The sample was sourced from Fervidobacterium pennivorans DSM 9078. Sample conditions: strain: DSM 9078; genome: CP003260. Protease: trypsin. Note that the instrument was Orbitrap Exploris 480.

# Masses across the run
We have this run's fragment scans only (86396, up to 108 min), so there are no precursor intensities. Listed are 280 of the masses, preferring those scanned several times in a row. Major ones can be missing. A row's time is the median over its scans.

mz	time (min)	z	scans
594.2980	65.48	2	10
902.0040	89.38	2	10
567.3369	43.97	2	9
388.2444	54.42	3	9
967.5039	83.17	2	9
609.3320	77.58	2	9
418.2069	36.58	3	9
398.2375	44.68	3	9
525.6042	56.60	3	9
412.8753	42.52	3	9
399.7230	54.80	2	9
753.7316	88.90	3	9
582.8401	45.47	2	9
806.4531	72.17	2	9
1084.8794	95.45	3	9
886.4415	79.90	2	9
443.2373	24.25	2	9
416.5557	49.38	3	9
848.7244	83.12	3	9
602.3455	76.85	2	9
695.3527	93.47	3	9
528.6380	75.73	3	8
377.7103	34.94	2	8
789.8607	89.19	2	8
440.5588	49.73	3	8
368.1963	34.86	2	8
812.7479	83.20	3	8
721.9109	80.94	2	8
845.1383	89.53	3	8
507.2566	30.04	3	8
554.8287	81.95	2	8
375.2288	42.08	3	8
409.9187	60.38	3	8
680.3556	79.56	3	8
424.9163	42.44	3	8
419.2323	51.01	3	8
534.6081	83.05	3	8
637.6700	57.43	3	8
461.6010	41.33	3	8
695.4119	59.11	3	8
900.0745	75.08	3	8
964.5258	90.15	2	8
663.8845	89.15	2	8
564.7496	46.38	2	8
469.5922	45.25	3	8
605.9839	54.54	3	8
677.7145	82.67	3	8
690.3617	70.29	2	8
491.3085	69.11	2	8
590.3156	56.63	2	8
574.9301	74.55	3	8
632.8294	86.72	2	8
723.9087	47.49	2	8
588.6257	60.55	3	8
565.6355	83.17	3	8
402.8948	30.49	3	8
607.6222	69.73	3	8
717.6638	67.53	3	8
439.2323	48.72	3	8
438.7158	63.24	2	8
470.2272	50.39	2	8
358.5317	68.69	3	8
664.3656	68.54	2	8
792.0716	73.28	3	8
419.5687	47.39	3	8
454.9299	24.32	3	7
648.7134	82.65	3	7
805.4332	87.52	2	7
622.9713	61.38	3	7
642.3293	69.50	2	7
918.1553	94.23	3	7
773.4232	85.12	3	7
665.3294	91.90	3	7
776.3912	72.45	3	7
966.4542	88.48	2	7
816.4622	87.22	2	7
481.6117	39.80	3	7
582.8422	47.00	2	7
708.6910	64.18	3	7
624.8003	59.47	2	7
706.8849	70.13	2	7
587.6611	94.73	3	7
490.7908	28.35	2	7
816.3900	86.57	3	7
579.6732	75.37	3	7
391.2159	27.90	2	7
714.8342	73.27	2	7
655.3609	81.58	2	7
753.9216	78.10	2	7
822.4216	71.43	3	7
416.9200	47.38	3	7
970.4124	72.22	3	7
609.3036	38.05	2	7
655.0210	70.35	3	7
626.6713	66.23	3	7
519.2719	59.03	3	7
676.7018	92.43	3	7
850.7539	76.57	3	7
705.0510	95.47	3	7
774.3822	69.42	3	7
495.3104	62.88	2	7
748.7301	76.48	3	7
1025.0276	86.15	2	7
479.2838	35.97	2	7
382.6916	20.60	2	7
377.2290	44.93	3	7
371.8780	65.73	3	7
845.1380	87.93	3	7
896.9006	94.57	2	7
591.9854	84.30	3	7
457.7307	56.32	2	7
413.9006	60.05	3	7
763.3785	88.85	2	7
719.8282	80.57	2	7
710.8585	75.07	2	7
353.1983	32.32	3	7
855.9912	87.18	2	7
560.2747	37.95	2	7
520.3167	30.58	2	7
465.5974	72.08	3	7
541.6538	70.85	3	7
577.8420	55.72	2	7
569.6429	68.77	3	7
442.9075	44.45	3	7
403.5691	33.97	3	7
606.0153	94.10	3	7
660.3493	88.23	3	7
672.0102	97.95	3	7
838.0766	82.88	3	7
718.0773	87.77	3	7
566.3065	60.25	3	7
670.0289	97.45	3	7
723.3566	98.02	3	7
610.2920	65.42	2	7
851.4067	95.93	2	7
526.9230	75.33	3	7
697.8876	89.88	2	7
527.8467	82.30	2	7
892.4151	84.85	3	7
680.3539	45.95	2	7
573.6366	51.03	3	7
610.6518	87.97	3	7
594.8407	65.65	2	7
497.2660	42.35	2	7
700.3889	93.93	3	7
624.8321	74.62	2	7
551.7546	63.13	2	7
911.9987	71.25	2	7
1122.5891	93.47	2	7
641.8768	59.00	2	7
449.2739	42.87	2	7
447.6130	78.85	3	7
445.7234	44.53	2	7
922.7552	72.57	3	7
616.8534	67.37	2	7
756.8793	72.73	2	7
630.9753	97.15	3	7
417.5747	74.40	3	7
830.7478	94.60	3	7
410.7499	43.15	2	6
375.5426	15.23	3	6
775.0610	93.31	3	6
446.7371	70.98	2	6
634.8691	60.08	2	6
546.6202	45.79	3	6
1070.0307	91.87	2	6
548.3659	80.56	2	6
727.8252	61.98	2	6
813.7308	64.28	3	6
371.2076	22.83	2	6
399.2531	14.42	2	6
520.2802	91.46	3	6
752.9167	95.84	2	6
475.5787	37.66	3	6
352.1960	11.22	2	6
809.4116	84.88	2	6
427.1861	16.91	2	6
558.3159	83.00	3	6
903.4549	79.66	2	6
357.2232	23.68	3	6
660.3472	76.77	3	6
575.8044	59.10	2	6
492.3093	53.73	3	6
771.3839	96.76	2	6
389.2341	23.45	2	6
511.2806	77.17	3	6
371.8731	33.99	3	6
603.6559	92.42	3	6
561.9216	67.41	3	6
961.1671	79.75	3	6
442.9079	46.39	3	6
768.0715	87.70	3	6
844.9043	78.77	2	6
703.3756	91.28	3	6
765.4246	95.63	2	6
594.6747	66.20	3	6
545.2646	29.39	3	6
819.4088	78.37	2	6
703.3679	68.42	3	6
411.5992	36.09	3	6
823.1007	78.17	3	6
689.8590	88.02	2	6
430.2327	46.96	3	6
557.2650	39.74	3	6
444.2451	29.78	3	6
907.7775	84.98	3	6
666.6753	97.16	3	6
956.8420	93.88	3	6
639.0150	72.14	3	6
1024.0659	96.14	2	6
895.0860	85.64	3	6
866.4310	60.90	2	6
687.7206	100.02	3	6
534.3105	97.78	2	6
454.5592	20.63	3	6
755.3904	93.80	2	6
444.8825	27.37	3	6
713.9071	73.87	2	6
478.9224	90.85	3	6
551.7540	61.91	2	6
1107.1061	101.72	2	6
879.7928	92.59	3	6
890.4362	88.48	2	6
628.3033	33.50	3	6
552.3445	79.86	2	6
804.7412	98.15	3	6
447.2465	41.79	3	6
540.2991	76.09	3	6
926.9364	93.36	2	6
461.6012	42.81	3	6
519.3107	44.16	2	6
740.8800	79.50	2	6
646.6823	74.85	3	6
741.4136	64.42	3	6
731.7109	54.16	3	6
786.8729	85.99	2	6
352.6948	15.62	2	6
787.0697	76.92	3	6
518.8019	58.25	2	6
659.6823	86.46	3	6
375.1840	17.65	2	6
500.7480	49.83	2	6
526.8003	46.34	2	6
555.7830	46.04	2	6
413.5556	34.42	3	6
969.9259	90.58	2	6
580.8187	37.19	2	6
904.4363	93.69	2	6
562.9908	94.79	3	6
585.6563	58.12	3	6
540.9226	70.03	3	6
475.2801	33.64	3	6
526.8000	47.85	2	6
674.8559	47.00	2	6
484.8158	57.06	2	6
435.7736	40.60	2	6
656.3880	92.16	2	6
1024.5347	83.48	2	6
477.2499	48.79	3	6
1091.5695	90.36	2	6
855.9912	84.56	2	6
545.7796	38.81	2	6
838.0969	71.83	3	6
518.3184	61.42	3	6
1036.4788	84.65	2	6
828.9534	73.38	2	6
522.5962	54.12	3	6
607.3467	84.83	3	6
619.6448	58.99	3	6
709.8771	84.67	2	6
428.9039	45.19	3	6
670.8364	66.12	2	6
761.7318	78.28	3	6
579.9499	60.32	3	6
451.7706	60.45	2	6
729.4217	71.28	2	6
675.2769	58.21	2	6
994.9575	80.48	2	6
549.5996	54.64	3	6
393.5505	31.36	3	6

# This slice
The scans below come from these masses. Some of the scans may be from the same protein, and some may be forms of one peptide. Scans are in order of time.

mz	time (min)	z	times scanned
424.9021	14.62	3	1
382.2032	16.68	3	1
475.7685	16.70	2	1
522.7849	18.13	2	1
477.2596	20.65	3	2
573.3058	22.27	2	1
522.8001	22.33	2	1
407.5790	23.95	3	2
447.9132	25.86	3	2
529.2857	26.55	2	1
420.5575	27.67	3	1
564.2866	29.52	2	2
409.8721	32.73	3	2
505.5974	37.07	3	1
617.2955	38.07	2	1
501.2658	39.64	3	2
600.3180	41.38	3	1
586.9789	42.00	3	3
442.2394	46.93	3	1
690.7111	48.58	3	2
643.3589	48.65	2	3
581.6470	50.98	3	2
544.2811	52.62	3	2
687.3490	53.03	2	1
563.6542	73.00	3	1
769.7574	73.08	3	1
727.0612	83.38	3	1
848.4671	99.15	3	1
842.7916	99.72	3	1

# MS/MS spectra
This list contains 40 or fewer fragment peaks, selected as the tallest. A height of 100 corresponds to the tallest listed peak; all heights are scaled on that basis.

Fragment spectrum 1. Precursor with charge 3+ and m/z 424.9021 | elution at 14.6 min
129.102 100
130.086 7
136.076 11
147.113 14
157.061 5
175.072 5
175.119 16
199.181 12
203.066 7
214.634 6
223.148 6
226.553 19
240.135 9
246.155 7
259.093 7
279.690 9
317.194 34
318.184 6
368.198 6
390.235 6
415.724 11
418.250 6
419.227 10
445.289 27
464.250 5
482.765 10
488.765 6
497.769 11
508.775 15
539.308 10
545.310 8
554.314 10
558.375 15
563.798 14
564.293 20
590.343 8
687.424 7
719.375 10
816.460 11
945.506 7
Assignments:
y1+	175.12
y2+	246.16
y3+	317.19
y4+	445.29
y4++	223.15
y5+	558.38
y5++	279.69
y6+	687.42
y7+	816.46
y8+	945.51
y9++	508.78
y4-NH3++	214.63
y8-H2O++	464.25
y10-H2O++	563.80
y10-NH3++	564.29
b2-NH3+	240.14
precursor-NH3+++	419.23
EE internal	259.09
Top candidate: KQAEEELKAAR
Probability correct: 99%
Protein: ATP synthase subunit b (atpF, H9UB89)

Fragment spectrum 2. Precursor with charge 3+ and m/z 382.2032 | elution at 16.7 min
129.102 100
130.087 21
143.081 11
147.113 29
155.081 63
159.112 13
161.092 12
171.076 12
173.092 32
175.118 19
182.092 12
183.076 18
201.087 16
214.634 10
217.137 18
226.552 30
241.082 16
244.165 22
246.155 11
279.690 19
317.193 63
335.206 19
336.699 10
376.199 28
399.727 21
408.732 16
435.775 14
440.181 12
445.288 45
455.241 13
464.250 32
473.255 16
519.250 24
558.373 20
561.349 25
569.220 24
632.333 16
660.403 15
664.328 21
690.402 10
Against scan 1, this peptide measures about 128.10 Da lighter. The peaks in common include that scan's y1+, y2+, y3+, y4+, y5+ and y5++.
Assignments:
y1+	175.12
y2+	246.16
y3+	317.19
y4+	445.29
y5+	558.37
y5++	279.69
y7++	408.73
y8++	473.26
y4-NH3++	214.63
y6-H2O++	335.21
y7-H2O++	399.73
y8-H2O++	464.25
b2-H2O+	182.09
b2-NH3+	183.08
b4-H2O+	440.18
b5-H2O+	569.22
precursor-H2O+++	376.20
AA internal	143.08
AE-CO internal	173.09
AE internal	201.09
Top candidate: QAEEELKAAR
Probability correct: 99%
Protein: ATP synthase subunit b (atpF, H9UB89)

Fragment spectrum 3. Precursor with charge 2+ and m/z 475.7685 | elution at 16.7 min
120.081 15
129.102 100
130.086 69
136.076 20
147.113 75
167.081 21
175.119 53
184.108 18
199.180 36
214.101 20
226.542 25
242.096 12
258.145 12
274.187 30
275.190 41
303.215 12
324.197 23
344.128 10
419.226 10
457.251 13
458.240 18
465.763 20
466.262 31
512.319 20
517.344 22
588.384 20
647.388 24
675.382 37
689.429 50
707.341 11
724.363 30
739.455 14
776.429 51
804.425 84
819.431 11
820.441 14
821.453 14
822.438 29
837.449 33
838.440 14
Assignments:
y1+	147.11
y5+	724.36
y6+	837.45
y6++	419.23
b4+	512.32
b5+	675.38
b6+	804.43
y1-H2O+	129.10
y1-NH3+	130.09
y2-H2O+	258.15
y5-NH3+	707.34
y6-H2O+	819.43
a2+	199.18
a5+	647.39
a6+	776.43
imm(Y)	136.08
Top candidate: IIREYEK
Probability correct: 99%
Protein: ATP synthase subunit b (atpF, H9UB89)

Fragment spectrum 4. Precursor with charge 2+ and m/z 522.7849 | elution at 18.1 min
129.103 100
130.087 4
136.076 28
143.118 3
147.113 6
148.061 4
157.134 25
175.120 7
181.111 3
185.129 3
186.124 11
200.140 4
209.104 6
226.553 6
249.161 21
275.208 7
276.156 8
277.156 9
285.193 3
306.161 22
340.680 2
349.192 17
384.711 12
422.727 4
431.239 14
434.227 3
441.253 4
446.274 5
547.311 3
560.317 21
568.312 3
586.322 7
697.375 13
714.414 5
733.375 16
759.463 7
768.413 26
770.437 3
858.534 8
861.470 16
Assignments:
y1+	175.12
y4+	446.27
y5+	560.32
y6+	697.38
y6++	349.19
y7+	768.41
y7++	384.71
y8++	441.25
b2+	277.16
y6-NH3++	340.68
a2+	249.16
imm(Y)	136.08
Top candidate: YLAHNGTIR
Probability correct: 99%
Protein: Glutamine amidotransferase (Ferpe_0421, H9UAL8)

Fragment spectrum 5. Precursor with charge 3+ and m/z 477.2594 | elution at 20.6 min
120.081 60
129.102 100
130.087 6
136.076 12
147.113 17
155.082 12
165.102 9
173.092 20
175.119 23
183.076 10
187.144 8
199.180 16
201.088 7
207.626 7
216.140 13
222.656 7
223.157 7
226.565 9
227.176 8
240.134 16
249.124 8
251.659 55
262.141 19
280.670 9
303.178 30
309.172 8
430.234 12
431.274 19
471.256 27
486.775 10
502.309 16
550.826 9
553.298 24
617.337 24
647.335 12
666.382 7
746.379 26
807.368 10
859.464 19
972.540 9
Assignments:
y1+	175.12
y2+	303.18
y3+	431.27
y3++	216.14
y4+	502.31
y4++	251.66
y5+	617.34
y5++	309.17
y6+	746.38
y7+	859.46
y7++	430.23
y8+	972.54
y8++	486.78
y9++	550.83
b2+	201.09
y3-NH3++	207.63
b2-H2O+	183.08
b5-H2O+	553.30
b6-H2O+	666.38
a2+	173.09
precursor-H2O+++	471.26
II-CO internal	199.18
II internal	227.18
Top candidate: EAEKIIEDAKQR
Probability correct: 99%
Protein: ATP synthase subunit b (atpF, H9UB89)

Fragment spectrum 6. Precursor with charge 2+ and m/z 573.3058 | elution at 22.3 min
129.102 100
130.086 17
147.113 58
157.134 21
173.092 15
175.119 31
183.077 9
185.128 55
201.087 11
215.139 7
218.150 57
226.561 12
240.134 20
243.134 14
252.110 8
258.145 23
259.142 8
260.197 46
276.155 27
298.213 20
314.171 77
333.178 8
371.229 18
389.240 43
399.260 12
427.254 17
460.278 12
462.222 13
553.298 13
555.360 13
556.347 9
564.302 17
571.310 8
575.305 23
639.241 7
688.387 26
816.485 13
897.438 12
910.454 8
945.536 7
Against scan 5, the neutral mass is about 284.16 Da lighter. Recurring here: that scan's b2+. Moved by the same mass: that scan's y3+ to 147.11 (y1+ here), y4+ to 218.15 (y2+ here), y5+ to 333.18 (y3+ here), y6+ to 462.22 (y4+ here), y7+ to 575.31 (y5+ here).
Assignments:
y1+	147.11
y2+	218.15
y3+	333.18
y4+	462.22
y5+	575.31
y6+	688.39
y7+	816.49
y8+	945.54
b2+	201.09
b5+	571.31
y1-H2O+	129.10
y1-NH3+	130.09
b2-H2O+	183.08
b5-H2O+	553.30
b8-H2O+	910.45
a2+	173.09
precursor-H2O++	564.30
EKI internal	371.23
Top candidate: EAEKIIEDAK
Probability correct: 99%
Protein: ATP synthase subunit b (atpF, H9UB89)

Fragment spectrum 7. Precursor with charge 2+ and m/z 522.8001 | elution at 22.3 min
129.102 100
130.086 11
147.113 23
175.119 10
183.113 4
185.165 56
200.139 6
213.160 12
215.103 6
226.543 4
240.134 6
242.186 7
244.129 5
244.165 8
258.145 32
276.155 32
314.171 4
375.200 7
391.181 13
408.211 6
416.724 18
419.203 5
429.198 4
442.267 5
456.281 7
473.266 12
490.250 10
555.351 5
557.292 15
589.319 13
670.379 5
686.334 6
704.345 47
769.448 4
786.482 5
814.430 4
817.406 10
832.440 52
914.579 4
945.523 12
Assignments:
y1+	147.11
y2+	276.16
y3+	391.18
y4+	490.25
y5+	589.32
y6+	704.35
y7+	832.44
y7++	416.72
y8+	945.52
y8++	473.27
b2+	213.16
b4+	456.28
b5+	555.35
b7+	769.45
y1-H2O+	129.10
y1-NH3+	130.09
y2-H2O+	258.15
y6-H2O+	686.33
y7-H2O+	814.43
y7-NH3++	408.21
a2+	185.17
DV internal	215.10
LK internal	242.19
KD internal	244.13
DVV internal	314.17
DVVD internal	429.20
KDVV internal	442.27
Top candidate: VLKDVVDEK
Probability correct: 99%
Protein: ATP synthase subunit b (atpF, H9UB89)

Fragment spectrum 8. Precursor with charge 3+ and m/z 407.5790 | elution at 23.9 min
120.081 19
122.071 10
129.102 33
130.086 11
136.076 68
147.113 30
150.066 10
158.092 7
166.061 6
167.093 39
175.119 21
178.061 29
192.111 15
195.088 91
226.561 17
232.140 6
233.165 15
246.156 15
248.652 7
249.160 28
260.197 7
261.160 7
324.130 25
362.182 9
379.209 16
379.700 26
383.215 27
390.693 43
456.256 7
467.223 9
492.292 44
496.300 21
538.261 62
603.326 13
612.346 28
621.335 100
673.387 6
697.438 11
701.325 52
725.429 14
Assignments:
y1+	175.12
y2+	246.16
y3+	383.22
y3++	192.11
y4+	496.30
y4++	248.65
b4+	456.26
b6+	612.35
b7+	725.43
y1-NH3+	158.09
a7+	697.44
Top candidate: LRGEVGIIHAR
Probability correct: 99%
Protein: Glutamine amidotransferase (Ferpe_0421, H9UAL8)

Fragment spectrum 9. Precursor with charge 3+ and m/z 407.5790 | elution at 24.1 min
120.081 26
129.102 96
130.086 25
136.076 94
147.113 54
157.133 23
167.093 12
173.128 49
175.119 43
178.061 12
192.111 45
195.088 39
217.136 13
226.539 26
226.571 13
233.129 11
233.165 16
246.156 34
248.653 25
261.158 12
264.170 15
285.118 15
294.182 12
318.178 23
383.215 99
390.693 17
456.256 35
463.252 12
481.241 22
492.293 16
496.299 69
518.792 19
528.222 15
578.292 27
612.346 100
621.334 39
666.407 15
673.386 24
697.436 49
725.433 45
Same precursor as scan 8 and at about the same time. The peaks in common include that scan's b6+, b7+, y1+, y2+, y3+, y3++, y4+ and y4++.
Assignments:
y1+	175.12
y2+	246.16
y3+	383.22
y3++	192.11
y4+	496.30
y4++	248.65
y6+	666.41
b4+	456.26
b6+	612.35
b7+	725.43
a7+	697.44
Top candidate: LRGEVGIIHAR
Probability correct: 99%
Protein: Glutamine amidotransferase (Ferpe_0421, H9UAL8)

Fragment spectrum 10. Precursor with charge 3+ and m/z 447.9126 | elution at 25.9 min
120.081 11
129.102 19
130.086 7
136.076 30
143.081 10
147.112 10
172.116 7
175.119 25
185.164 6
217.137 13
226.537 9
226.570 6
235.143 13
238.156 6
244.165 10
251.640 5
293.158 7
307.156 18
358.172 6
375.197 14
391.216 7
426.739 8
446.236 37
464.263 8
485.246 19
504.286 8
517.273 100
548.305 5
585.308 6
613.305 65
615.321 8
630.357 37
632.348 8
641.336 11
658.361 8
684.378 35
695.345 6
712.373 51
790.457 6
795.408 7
Assignments:
y1+	175.12
y3+	375.20
y4+	446.24
y5+	517.27
y6+	630.36
b4+	485.25
b5+	613.31
b5++	307.16
b6+	712.37
y3-NH3+	358.17
b6-NH3+	695.35
a5+	585.31
a6+	684.38
AA internal	143.08
Top candidate: QRAEQVIAAAER
Probability correct: 99%
Protein: ATP synthase subunit b (atpF, H9UB89)

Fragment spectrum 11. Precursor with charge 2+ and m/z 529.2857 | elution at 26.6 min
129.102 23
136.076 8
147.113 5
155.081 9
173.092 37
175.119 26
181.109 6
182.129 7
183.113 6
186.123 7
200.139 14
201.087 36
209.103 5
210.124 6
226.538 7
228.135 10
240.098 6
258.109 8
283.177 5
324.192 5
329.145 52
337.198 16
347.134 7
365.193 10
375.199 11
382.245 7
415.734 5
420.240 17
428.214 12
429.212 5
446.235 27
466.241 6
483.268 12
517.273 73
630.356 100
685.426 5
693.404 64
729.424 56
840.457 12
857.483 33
Compared with scan 10, this peptide measures about 284.16 Da lighter. The peaks in common include scan 10's y1+, y3+, y4+, y5+ and y6+. Moved by the same mass: scan 10's b4+ to 201.09 (b2+ here), b5+ to 329.15 (b3+ here), b6+ to 428.21 (b4+ here).
Assignments:
y1+	175.12
y3+	375.20
y4+	446.24
y5+	517.27
y6+	630.36
y7+	729.42
y8+	857.48
b2+	201.09
b3+	329.15
b4+	428.21
y4-NH3+	429.21
y8-NH3+	840.46
y8-H2O++	420.24
a2+	173.09
QV-CO internal	200.14
QV internal	228.14
EQ-H2O internal	240.10
EQ internal	258.11
Top candidate: AEQVIAAAER
Probability correct: 99%
Protein: ATP synthase subunit b (atpF, H9UB89)

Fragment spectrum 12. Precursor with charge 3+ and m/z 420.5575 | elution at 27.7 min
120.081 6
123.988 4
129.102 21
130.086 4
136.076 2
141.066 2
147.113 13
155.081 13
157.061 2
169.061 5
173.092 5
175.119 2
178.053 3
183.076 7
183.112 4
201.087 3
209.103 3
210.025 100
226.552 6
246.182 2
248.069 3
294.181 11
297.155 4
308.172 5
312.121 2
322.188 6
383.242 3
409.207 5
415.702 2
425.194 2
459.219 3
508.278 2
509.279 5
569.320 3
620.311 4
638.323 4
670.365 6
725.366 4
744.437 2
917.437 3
Assignments:
y1+	147.11
y6+	744.44
y1-H2O+	129.10
y1-NH3+	130.09
Top candidate: SDLAEAEQLRK
Probability correct: 35%
Not ruled out: something unlisted [65%]
Protein: ATP synthase subunit b (atpF, H9UB89), if the peptide is right

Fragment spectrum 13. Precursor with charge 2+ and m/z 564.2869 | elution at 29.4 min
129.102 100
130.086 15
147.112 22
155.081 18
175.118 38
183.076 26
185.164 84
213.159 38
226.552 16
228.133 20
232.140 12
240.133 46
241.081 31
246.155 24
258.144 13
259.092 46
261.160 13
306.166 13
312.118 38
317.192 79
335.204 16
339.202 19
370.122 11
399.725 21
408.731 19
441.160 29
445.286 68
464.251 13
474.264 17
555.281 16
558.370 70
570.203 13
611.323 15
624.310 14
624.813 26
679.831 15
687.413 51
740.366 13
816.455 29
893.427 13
Against scan 2, the neutral mass is about 17.03 Da lighter. Shared peaks include scan 2's y1+, y2+, y3+, y4+, y5+ and y7++.
Assignments:
y1+	175.12
y2+	246.16
y3+	317.19
y4+	445.29
y5+	558.37
y6+	687.41
y7+	816.46
y7++	408.73
b2+	183.08
b3+	312.12
b4+	441.16
b5+	570.20
y6-H2O++	335.20
y7-H2O++	399.73
y8-H2O++	464.25
a2+	155.08
precursor-H2O++	555.28
EE-H2O internal	241.08
EE internal	259.09
Top candidate: [Gln->pyro-Glu]-QAEEELKAAR
Probability correct: 99%
Protein: ATP synthase subunit b (atpF, H9UB89)

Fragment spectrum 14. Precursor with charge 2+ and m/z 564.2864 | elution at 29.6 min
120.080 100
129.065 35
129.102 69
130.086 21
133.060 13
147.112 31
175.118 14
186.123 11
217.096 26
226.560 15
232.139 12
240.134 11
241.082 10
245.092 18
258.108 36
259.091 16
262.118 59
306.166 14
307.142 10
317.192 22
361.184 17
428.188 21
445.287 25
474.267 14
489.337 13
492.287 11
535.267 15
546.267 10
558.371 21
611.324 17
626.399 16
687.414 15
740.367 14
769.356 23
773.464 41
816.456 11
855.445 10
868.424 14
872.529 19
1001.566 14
The same precursor as scan 13 and at about the same time. Recurring here: scan 13's y1+, y3+, y4+, y5+, y6+ and y7+.
Assignments:
y1+	175.12
y3+	317.19
y4+	445.29
y5+	558.37
y6+	687.41
y7+	816.46
Top candidate: [Gln->pyro-Glu]-QAEEELKAAR
Probability correct: 90%
Protein: ATP synthase subunit b (atpF, H9UB89)

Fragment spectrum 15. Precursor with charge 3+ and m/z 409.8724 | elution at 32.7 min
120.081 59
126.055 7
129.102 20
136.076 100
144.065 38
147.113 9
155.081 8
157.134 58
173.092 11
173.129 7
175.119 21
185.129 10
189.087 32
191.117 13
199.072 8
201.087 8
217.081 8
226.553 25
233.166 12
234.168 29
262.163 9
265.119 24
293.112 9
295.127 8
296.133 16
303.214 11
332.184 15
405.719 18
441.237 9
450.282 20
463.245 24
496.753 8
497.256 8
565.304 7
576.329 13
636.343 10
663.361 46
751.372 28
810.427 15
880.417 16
Assignments:
y1+	147.11
y2+	303.21
y3+	450.28
y4+	565.30
y5+	636.34
y6+	751.37
y7+	880.42
b2+	185.13
y1-H2O+	129.10
a2+	157.13
YE-CO internal	265.12
YE internal	293.11
imm(F)	120.08
imm(Y)	136.08
Top candidate: AIYEDADFRK
Probability correct: 99%
Protein: Glutamine amidotransferase (Ferpe_0421, H9UAL8)

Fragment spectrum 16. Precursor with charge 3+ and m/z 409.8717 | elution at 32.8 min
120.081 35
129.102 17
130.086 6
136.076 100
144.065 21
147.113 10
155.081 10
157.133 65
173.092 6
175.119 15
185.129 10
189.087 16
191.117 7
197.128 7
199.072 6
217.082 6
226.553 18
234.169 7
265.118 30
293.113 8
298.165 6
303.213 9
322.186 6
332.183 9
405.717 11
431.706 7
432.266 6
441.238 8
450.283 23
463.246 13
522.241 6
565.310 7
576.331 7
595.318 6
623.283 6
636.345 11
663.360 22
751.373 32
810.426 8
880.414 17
Same precursor as scan 15 and at about the same time. The peaks in common include that scan's b2+, y1+, y2+, y3+, y4+, y5+, y6+ and y7+.
Assignments:
y1+	147.11
y2+	303.21
y3+	450.28
y4+	565.31
y5+	636.35
y6+	751.37
y7+	880.41
y8++	522.24
b2+	185.13
y1-H2O+	129.10
y1-NH3+	130.09
y7-H2O++	431.71
a2+	157.13
YE-CO internal	265.12
YE internal	293.11
imm(F)	120.08
imm(Y)	136.08
Top candidate: AIYEDADFRK
Probability correct: 99%
Protein: Glutamine amidotransferase (Ferpe_0421, H9UAL8)

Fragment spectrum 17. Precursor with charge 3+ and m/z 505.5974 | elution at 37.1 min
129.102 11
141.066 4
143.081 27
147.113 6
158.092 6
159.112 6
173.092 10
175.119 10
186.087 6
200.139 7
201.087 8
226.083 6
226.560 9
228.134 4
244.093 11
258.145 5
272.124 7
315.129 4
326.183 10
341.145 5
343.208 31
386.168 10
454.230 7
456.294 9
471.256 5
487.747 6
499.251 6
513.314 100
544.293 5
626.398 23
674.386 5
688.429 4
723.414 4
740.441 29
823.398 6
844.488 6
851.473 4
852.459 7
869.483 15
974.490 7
Assignments:
y1+	147.11
y9+	974.49
y9++	487.75
y10++	544.29
b2+	201.09
y1-H2O+	129.10
y2-H2O+	258.15
a2+	173.09
Top candidate: AEQVIAAAEREAEK
Probability correct: 90%
Protein: ATP synthase subunit b (atpF, H9UB89)
Looks chimeric with: AAENIGLPAR (2+, m/z 506.28): b2+ 143.08, y1+ 175.12, b3+ 272.12, y3+ 343.21, b4+ 386.17, y4+ 456.29, b5+ 499.25, y5+ 513.31, y6+ 626.40, y7+ 740.44, y8+ 869.48

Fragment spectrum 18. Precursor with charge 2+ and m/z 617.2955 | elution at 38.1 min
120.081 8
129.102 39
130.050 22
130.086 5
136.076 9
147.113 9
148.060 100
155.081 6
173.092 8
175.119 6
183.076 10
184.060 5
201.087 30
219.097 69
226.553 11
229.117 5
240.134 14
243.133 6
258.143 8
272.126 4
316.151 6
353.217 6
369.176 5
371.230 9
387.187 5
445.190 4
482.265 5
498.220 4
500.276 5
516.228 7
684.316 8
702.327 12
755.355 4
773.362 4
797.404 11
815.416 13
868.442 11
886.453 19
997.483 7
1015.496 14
Assignments:
y1+	148.06
y2+	219.10
b2+	258.14
b3+	371.23
b4+	500.28
b6+	702.33
b7+	815.42
b8+	886.45
b9+	1015.50
y1-H2O+	130.05
y2-H2O+	201.09
b2-H2O+	240.13
b3-H2O+	353.22
b4-H2O+	482.27
b6-H2O+	684.32
b7-H2O+	797.40
b8-H2O+	868.44
b9-H2O+	997.48
DL internal	229.12
IE internal	243.13
AEA internal	272.13
SDL internal	316.15
SDLA internal	387.19
IESD internal	445.19
Top candidate: EKIESDLAEAE
Probability correct: 99%
Protein: ATP synthase subunit b (atpF, H9UB89)

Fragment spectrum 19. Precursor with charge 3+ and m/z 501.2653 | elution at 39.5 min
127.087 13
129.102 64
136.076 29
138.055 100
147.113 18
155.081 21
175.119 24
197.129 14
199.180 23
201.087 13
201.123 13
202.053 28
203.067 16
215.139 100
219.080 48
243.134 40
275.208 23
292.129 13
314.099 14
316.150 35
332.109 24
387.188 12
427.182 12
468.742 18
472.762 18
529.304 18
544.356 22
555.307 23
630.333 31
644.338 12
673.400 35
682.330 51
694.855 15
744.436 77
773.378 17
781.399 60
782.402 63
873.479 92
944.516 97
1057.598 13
Assignments:
y1+	147.11
y4+	544.36
y5+	673.40
y6+	744.44
y7+	873.48
y8+	944.52
y8++	472.76
y9+	1057.60
y9++	529.30
y11++	630.33
y12++	694.86
b2+	243.13
y1-H2O+	129.10
b4-H2O+	427.18
a2+	215.14
AE internal	201.09
SD internal	203.07
ESD-H2O internal	314.10
SDL internal	316.15
ESD internal	332.11
SDLA internal	387.19
Top candidate: IESDLAEAEQLRK
Probability correct: 99%
Protein: ATP synthase subunit b (atpF, H9UB89)

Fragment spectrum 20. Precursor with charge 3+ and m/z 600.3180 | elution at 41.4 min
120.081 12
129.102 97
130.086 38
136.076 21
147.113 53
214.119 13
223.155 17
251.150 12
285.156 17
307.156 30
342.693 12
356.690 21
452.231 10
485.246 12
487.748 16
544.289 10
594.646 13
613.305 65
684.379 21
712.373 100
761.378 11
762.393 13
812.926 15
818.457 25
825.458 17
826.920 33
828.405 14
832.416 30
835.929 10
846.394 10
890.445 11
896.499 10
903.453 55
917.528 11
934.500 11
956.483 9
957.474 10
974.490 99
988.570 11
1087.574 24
Relative to scan 17, this peptide measures about 284.16 Da heavier. The peaks in common include that scan's y1+, y9+, y9++ and y10++. Shifted by that mass: that scan's b2+ to 485.25 (b4+ here).
Assignments:
y1+	147.11
y6+	761.38
y7+	832.42
y8+	903.45
y8++	452.23
y9+	974.49
y9++	487.75
y10+	1087.57
y10++	544.29
b4+	485.25
b5+	613.31
b5++	307.16
b6+	712.37
b6++	356.69
b7+	825.46
b8+	896.50
b14++	762.39
b15++	826.92
y1-H2O+	129.10
y1-NH3+	130.09
y9-H2O+	956.48
a6+	684.38
precursor-NH3+++	594.65
AAA internal	214.12
Top candidate: QRAEQVIAAAEREAEK
Probability correct: 99%
Protein: ATP synthase subunit b (atpF, H9UB89)

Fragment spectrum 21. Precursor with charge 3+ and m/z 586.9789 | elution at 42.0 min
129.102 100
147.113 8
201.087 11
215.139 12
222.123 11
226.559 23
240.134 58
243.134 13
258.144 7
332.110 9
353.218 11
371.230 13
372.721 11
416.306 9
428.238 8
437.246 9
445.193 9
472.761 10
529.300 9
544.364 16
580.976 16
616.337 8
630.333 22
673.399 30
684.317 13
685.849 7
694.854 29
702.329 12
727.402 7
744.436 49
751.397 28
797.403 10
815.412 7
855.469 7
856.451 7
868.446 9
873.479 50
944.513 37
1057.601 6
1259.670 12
Relative to scan 19, the neutral mass is about 257.14 Da heavier. Shared peaks include scan 19's y6+, y7+, y8+, y8++, y9+, y9++, y11++ and y12++.
Assignments:
y1+	147.11
y5+	673.40
y6+	744.44
y6++	372.72
y7+	873.48
y7++	437.25
y8+	944.51
y8++	472.76
y9+	1057.60
y9++	529.30
y11+	1259.67
y11++	630.33
y12++	694.85
y13++	751.40
b2+	258.14
b3+	371.23
b6+	702.33
b7+	815.41
y1-H2O+	129.10
y6-NH3+	727.40
y7-H2O+	855.47
y7-NH3+	856.45
y7-H2O++	428.24
y12-H2O++	685.85
b2-H2O+	240.13
b3-H2O+	353.22
b6-H2O+	684.32
b7-H2O+	797.40
b8-H2O+	868.45
precursor-H2O+++	580.98
AE internal	201.09
IE-CO internal	215.14
IE internal	243.13
ESD internal	332.11
IESD internal	445.19
Top candidate: EKIESDLAEAEQLRK
Probability correct: 99%
Protein: ATP synthase subunit b (atpF, H9UB89)

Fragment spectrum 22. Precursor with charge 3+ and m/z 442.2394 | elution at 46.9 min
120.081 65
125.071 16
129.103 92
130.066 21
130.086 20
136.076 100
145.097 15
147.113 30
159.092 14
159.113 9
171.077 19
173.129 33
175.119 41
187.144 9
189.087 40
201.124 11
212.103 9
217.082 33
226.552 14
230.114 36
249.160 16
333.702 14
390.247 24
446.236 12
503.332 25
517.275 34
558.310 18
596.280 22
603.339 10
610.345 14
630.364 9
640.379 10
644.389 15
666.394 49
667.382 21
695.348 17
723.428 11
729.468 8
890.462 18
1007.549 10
Against scan 10, the neutral mass is about 17.02 Da lighter. Recurring here: that scan's y1+, y4+, y5+ and y6+. Shifted by that mass: scan 10's b5+ to 596.28, b6+ to 695.35.
Assignments:
y1+	175.12
y4+	446.24
y5+	517.28
y6+	630.36
b5+	596.28
b6+	695.35
Top candidate: [Gln->pyro-Glu]-QRAEQVIAAAER
Probability correct: 90%
Protein: ATP synthase subunit b (atpF, H9UB89)

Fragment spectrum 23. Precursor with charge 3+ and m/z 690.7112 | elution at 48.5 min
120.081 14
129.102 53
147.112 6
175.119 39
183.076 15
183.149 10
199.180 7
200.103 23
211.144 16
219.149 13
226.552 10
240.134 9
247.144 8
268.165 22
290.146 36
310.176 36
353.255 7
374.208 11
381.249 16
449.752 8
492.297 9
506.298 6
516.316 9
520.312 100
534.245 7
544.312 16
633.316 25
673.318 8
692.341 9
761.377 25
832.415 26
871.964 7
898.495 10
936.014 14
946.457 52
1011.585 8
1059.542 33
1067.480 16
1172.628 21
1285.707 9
Assignments:
y1+	175.12
y5+	633.32
y6+	761.38
y7+	832.42
y8+	946.46
y9+	1059.54
y10+	1172.63
y11+	1285.71
y15++	871.96
y16++	936.01
b2+	200.10
b8+	898.50
b8++	449.75
b9+	1011.59
b9++	506.30
b2-NH3+	183.08
Top candidate: AQKEAEKIIINAQSEIER
Probability correct: 99%
Protein: ATP synthase subunit b (atpF, H9UB89)

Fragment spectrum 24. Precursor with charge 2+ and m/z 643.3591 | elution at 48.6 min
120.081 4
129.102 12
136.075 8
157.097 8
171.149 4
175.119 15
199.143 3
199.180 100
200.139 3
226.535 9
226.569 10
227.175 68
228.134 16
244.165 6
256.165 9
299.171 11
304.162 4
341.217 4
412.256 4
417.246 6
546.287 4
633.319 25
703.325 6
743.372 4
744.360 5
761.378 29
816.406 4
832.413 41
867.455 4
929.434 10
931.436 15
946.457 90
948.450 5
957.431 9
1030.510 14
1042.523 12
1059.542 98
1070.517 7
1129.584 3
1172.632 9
Relative to scan 23, this peptide measures about 784.41 Da lighter. The peaks in common include scan 23's y1+, y5+, y6+, y7+, y8+, y9+ and y10+. Moved by the same mass: scan 23's b9+ to 227.18 (b2+ here).
Assignments:
y1+	175.12
y2+	304.16
y3+	417.25
y4+	546.29
y5+	633.32
y6+	761.38
y7+	832.41
y8+	946.46
y9+	1059.54
y10+	1172.63
b2+	227.18
y6-H2O+	743.37
y8-NH3+	929.43
y9-NH3+	1042.52
a2+	199.18
IN-CO internal	200.14
IN internal	228.13
INA internal	299.17
IIN internal	341.22
IINA internal	412.26
Top candidate: IIINAQSEIER
Probability correct: 99%
Protein: ATP synthase subunit b (atpF, H9UB89)
Looks chimeric with: GVVVDISQDEPK (2+, m/z 643.34): b2+ 157.10, y2+ 244.17, b3+ 256.17, y6+ 703.33, y7+ 816.41, y8+ 931.44, y9+ 1030.51

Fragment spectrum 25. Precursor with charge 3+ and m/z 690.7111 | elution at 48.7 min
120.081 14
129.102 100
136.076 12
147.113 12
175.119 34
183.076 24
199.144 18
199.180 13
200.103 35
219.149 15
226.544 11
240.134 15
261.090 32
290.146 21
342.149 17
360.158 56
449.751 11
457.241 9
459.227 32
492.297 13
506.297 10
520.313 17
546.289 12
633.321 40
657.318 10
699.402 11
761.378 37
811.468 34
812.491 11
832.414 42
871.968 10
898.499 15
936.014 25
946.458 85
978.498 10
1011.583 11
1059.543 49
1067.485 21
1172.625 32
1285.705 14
Same precursor as scan 23 and at about the same time. Shared peaks include scan 23's y6+, y7+, y8+, y9+, y10+, y11+, y15++ and y16++.
Assignments:
y1+	175.12
y4+	546.29
y5+	633.32
y6+	761.38
y7+	832.41
y8+	946.46
y9+	1059.54
y10+	1172.63
y11+	1285.71
y15++	871.97
y16++	936.01
b2+	200.10
b4+	457.24
b6+	657.32
b8+	898.50
b8++	449.75
b9+	1011.58
b9++	506.30
b2-NH3+	183.08
Top candidate: AQKEAEKIIINAQSEIER
Probability correct: 99%
Protein: ATP synthase subunit b (atpF, H9UB89)

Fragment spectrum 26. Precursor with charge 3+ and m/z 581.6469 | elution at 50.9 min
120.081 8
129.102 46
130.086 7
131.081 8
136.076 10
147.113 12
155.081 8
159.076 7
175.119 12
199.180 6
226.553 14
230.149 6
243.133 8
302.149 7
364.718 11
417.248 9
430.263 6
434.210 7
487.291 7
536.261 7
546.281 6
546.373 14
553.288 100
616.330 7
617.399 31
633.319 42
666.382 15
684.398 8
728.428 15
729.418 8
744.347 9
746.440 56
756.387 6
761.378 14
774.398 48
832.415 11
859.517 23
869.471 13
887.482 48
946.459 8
Compared with scan 25, the neutral mass is about 327.19 Da lighter. Recurring here: that scan's y1+, y5+, y6+, y7+ and y8+. Moved by the same mass: that scan's b9+ to 684.40 (b6+ here).
Assignments:
y1+	175.12
y3+	417.25
y5+	633.32
y6+	761.38
y7+	832.42
y8+	946.46
b6+	684.40
y6-NH3+	744.35
b6-H2O+	666.38
Top candidate: EAEKIIINAQSEIER
Probability correct: 99%
Protein: ATP synthase subunit b (atpF, H9UB89)

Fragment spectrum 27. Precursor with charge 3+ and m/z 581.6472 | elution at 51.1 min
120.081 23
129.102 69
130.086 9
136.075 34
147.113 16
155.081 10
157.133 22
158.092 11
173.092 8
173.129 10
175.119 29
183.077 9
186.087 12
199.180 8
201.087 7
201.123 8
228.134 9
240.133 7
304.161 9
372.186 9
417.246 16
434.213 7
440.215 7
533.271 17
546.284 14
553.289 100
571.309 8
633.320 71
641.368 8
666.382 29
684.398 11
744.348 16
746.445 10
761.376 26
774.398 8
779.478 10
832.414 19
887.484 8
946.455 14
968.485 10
The same precursor as scan 26 and at about the same time. The peaks in common include scan 26's b6+, y1+, y3+, y5+, y6+, y7+ and y8+.
Assignments:
y1+	175.12
y2+	304.16
y3+	417.25
y4+	546.28
y5+	633.32
y6+	761.38
y7+	832.41
y8+	946.46
b2+	201.09
b5+	571.31
b6+	684.40
y1-NH3+	158.09
y6-NH3+	744.35
y6-H2O++	372.19
b2-H2O+	183.08
b4-H2O+	440.22
b6-H2O+	666.38
a2+	173.09
NA internal	186.09
IN internal	228.13
Top candidate: EAEKIIINAQSEIER
Probability correct: 99%
Protein: ATP synthase subunit b (atpF, H9UB89)

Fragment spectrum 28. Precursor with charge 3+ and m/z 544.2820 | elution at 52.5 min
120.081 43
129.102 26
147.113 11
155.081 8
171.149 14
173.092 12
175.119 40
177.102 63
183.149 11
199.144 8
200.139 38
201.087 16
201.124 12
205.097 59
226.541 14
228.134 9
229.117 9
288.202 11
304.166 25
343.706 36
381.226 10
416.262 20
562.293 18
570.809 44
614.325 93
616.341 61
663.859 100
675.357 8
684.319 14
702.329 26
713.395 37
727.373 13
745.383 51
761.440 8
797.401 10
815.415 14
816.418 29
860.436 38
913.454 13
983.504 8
Compared with scan 21, this peptide measures about 128.09 Da lighter. The peaks in common include scan 21's b6+ and b7+. Moved by the same mass: scan 21's y6+ to 616.34 (y5+ here), y7+ to 745.38 (y6+ here), y8+ to 816.42 (y7+ here).
Assignments:
y1+	175.12
y2+	288.20
y3+	416.26
y5+	616.34
y6+	745.38
y7+	816.42
b6+	702.33
b7+	815.42
y6-H2O+	727.37
b6-H2O+	684.32
b7-H2O+	797.40
Top candidate: EKIESDLAEAEQLR
Probability correct: 99%
Protein: ATP synthase subunit b (atpF, H9UB89)

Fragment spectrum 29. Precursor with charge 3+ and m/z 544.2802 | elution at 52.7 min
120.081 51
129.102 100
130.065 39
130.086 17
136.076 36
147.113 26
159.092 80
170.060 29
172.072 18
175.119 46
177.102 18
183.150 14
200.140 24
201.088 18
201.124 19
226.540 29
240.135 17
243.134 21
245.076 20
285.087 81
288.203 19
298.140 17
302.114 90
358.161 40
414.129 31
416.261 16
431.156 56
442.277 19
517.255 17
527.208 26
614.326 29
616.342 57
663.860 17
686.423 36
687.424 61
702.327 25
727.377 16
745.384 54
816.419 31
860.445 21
The same precursor as scan 28 and at about the same time. Recurring here: that scan's b6+, y1+, y2+, y3+, y5+, y6+ and y7+.
Assignments:
y1+	175.12
y2+	288.20
y3+	416.26
y5+	616.34
y6+	745.38
y7+	816.42
b6+	702.33
y6-H2O+	727.38
b2-H2O+	240.14
Top candidate: EKIESDLAEAEQLR
Probability correct: 99%
Protein: ATP synthase subunit b (atpF, H9UB89)

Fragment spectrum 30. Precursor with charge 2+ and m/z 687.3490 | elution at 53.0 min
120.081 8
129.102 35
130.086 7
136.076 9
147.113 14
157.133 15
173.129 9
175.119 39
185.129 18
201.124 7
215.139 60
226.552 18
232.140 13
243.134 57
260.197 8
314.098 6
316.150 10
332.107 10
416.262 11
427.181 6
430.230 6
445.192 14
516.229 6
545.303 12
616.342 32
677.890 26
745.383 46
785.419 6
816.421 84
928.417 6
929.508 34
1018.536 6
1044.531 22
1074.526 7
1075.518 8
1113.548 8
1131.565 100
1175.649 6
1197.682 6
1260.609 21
Compared with scan 19, this peptide measures about 128.09 Da lighter. Shared peaks include that scan's b2+. Shifted by that mass: scan 19's y4+ to 416.26 (y3+ here), y5+ to 545.30 (y4+ here), y6+ to 616.34 (y5+ here), y7+ to 745.38 (y6+ here), y8+ to 816.42 (y7+ here).
Assignments:
y1+	175.12
y3+	416.26
y4+	545.30
y5+	616.34
y6+	745.38
y7+	816.42
y8+	929.51
y9+	1044.53
y10+	1131.57
y11+	1260.61
b2+	243.13
b4+	445.19
y10-H2O+	1113.55
b4-H2O+	427.18
a2+	215.14
LA-CO internal	157.13
LA internal	185.13
ESD-H2O internal	314.10
SDL internal	316.15
ESD internal	332.11
Top candidate: IESDLAEAEQLR
Probability correct: 99%
Protein: ATP synthase subunit b (atpF, H9UB89)

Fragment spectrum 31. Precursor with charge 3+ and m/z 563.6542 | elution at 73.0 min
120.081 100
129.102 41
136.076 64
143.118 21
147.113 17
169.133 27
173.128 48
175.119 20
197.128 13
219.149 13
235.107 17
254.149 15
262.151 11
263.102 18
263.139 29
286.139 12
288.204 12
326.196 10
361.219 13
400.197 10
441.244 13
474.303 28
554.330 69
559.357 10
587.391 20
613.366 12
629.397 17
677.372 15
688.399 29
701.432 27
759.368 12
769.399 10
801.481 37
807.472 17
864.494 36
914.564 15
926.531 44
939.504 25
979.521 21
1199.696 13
Assignments:
y2+	263.14
y3+	400.20
y6+	769.40
y8+	939.50
b5+	441.24
b6+	554.33
b7++	326.20
b9+	807.47
PVG internal	254.15
imm(F)	120.08
Top candidate: KASPGIPVGLQQLHPF
Probability correct: 99%
Protein: Glutamine amidotransferase (Ferpe_0421, H9UAL8)

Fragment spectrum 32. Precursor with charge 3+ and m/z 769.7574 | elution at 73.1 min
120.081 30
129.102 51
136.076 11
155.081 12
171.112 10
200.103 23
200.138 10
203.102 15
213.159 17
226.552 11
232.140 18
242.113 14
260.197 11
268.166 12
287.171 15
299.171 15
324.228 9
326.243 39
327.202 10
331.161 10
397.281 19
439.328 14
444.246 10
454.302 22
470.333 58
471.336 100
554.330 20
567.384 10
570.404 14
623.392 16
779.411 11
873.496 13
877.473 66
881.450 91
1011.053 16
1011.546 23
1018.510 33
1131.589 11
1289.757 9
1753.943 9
Relative to scan 31, this peptide measures about 618.31 Da heavier. Shared peaks include scan 31's b6+. Moved by the same mass: that scan's y2+ to 881.45 (y7+ here), y3+ to 1018.51 (y8+ here).
Assignments:
y2+	232.14
y7+	881.45
y8+	1018.51
y9+	1131.59
y13++	779.41
y15+	1753.94
y15++	877.47
y18++	1011.05
b2+	200.14
b3+	287.17
b6+	554.33
b13+	1289.76
SPG internal	242.11
PGI internal	268.17
GLQ internal	299.17
imm(F)	120.08
imm(Y)	136.08
y18++ M+1	1011.55
Top candidate: KASPGIPVGLQQLHPFYIEGR
Probability correct: 90%
Protein: Glutamine amidotransferase (Ferpe_0421, H9UAL8)

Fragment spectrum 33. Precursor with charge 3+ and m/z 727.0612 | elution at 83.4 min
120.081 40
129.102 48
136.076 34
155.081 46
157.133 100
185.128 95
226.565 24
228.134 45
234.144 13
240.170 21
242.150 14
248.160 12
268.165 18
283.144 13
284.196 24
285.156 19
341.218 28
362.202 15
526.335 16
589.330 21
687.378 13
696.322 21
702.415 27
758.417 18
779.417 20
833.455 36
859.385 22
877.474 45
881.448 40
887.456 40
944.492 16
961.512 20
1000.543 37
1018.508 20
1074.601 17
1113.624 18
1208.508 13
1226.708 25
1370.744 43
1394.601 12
Relative to scan 32, this peptide measures about 128.09 Da lighter. The peaks in common include that scan's y7+, y8+, y13++ and y15++.
Assignments:
y7+	881.45
y8+	1018.51
y13++	779.42
y15++	877.47
a3+	228.13
PGI internal	268.17
imm(F)	120.08
imm(Y)	136.08
Top candidate: ASPGIPVGLQQLHPFYIEGR
Probability correct: 60%
Not ruled out: something unlisted [40%]
Protein: Glutamine amidotransferase (Ferpe_0421, H9UAL8), if the peptide is right
Looks chimeric with: ALVANVKLPAQLQMLNIQSK (3+, m/z 727.09): b2+ 185.13, y2+ 234.14, b3+ 284.20, y3+ 362.20, y5+ 589.33, y6+ 702.42, y7+ 833.46, y8+ 961.51, y9+ 1074.60, y12+ 1370.74

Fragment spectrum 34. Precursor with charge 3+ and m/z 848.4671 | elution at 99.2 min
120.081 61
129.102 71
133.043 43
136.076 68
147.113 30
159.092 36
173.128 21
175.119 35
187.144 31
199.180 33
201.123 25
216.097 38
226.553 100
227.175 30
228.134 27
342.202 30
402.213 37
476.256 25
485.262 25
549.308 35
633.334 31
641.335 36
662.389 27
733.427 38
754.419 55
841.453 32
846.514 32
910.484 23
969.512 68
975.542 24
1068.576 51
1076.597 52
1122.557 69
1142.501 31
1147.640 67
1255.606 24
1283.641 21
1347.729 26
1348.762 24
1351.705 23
Assignments:
y1+	147.11
y5+	549.31
y6+	662.39
y7+	733.43
y8+	846.51
y9+	975.54
y10+	1076.60
y11+	1147.64
b5+	641.34
b6+	754.42
b7+	841.45
b8+	969.51
b8++	485.26
b9+	1068.58
y1-H2O+	129.10
b8-H2O++	476.26
b11-H2O++	633.33
IS-CO internal	173.13
IS internal	201.12
SQ internal	216.10
QV internal	228.13
EVI internal	342.20
Top candidate: QRQEVISQVQSIATEIAISLAMK
Probability correct: 99%
Protein: ATP synthase subunit b (atpF, H9UB89)

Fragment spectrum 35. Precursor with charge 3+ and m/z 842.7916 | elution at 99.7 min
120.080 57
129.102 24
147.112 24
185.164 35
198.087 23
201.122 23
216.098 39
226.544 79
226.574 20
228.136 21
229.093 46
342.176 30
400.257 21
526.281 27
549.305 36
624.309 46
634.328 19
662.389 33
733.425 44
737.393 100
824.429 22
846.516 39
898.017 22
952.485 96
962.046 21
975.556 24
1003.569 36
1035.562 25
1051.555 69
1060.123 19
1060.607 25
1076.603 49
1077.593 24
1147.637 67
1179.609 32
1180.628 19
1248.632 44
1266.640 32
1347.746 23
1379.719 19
Compared with scan 34, the neutral mass is about 17.03 Da lighter. Shared peaks include that scan's y1+, y5+, y6+, y7+, y8+, y9+, y10+ and y11+. Shifted by that mass: that scan's b5+ to 624.31, b6+ to 737.39, b7+ to 824.43, b8+ to 952.49, b9+ to 1051.56.
Assignments:
y1+	147.11
y5+	549.31
y6+	662.39
y7+	733.43
y8+	846.52
y9+	975.56
y10+	1076.60
y11+	1147.64
y13+	1347.75
b5+	624.31
b6+	737.39
b7+	824.43
b8+	952.49
b9+	1051.56
b9++	526.28
b10+	1179.61
b11+	1266.64
b12+	1379.72
y1-H2O+	129.10
b11-H2O+	1248.63
SQ-H2O internal	198.09
IS internal	201.12
SQ internal	216.10
QV internal	228.14
Top candidate: [Gln->pyro-Glu]-QRQEVISQVQSIATEIAISLAMK
Probability correct: 99%
Protein: ATP synthase subunit b (atpF, H9UB89)

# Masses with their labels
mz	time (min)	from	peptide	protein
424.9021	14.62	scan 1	KQAEEELKAAR	atpF
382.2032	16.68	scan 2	QAEEELKAAR	atpF
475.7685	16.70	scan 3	IIREYEK	atpF
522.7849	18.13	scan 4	YLAHNGTIR	Glutamine amidotransferase (H9UAL8)
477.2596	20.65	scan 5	EAEKIIEDAKQR	atpF
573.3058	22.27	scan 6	EAEKIIEDAK	atpF
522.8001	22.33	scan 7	VLKDVVDEK	atpF
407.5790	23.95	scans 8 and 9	LRGEVGIIHAR	Glutamine amidotransferase (H9UAL8)
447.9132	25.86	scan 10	QRAEQVIAAAER	atpF
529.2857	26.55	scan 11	AEQVIAAAER	atpF
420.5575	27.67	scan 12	SDLAEAEQLRK (only a guess)	atpF, if the peptide is right
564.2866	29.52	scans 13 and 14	[Gln->pyro-Glu]-QAEEELKAAR	atpF
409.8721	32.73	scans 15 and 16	AIYEDADFRK	Glutamine amidotransferase (H9UAL8)
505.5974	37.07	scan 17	AEQVIAAAEREAEK	atpF
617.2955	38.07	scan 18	EKIESDLAEAE	atpF
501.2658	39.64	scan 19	IESDLAEAEQLRK	atpF
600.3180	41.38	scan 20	QRAEQVIAAAEREAEK	atpF
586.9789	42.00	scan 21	EKIESDLAEAEQLRK	atpF
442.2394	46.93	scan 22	[Gln->pyro-Glu]-QRAEQVIAAAER	atpF
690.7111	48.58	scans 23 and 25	AQKEAEKIIINAQSEIER	atpF
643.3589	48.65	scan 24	IIINAQSEIER	atpF
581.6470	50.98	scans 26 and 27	EAEKIIINAQSEIER	atpF
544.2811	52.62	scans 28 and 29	EKIESDLAEAEQLR	atpF
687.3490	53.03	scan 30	IESDLAEAEQLR	atpF
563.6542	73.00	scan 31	KASPGIPVGLQQLHPF	Glutamine amidotransferase (H9UAL8)
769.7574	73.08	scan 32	KASPGIPVGLQQLHPFYIEGR	Glutamine amidotransferase (H9UAL8)
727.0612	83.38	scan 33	ASPGIPVGLQQLHPFYIEGR (uncertain)	Glutamine amidotransferase (H9UAL8), if the peptide is right
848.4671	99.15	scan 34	QRQEVISQVQSIATEIAISLAMK	atpF
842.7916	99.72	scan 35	[Gln->pyro-Glu]-QRQEVISQVQSIATEIAISLAMK	atpF

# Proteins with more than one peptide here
- Scans 1, 2, 3, 5, 6, 7, 10, 11, 13, 14, 17, 18, 19, 20, 21, 22, 23, 24, 25, 26, 27, 28, 29, 30, 34 and 35: 19 peptides of ATP synthase subunit b (atpF, H9UB89). These scans cover residues 41-55, 62-146 and 155-161 of its 161 residues. Scan 12 may belong here too.
- Scans 4, 8, 9, 15, 16, 31 and 32: 5 peptides of Glutamine amidotransferase (Ferpe_0421, H9UAL8). These scans cover residues 56-65 and 70-110 of its 225 residues. Scan 33 may belong here too.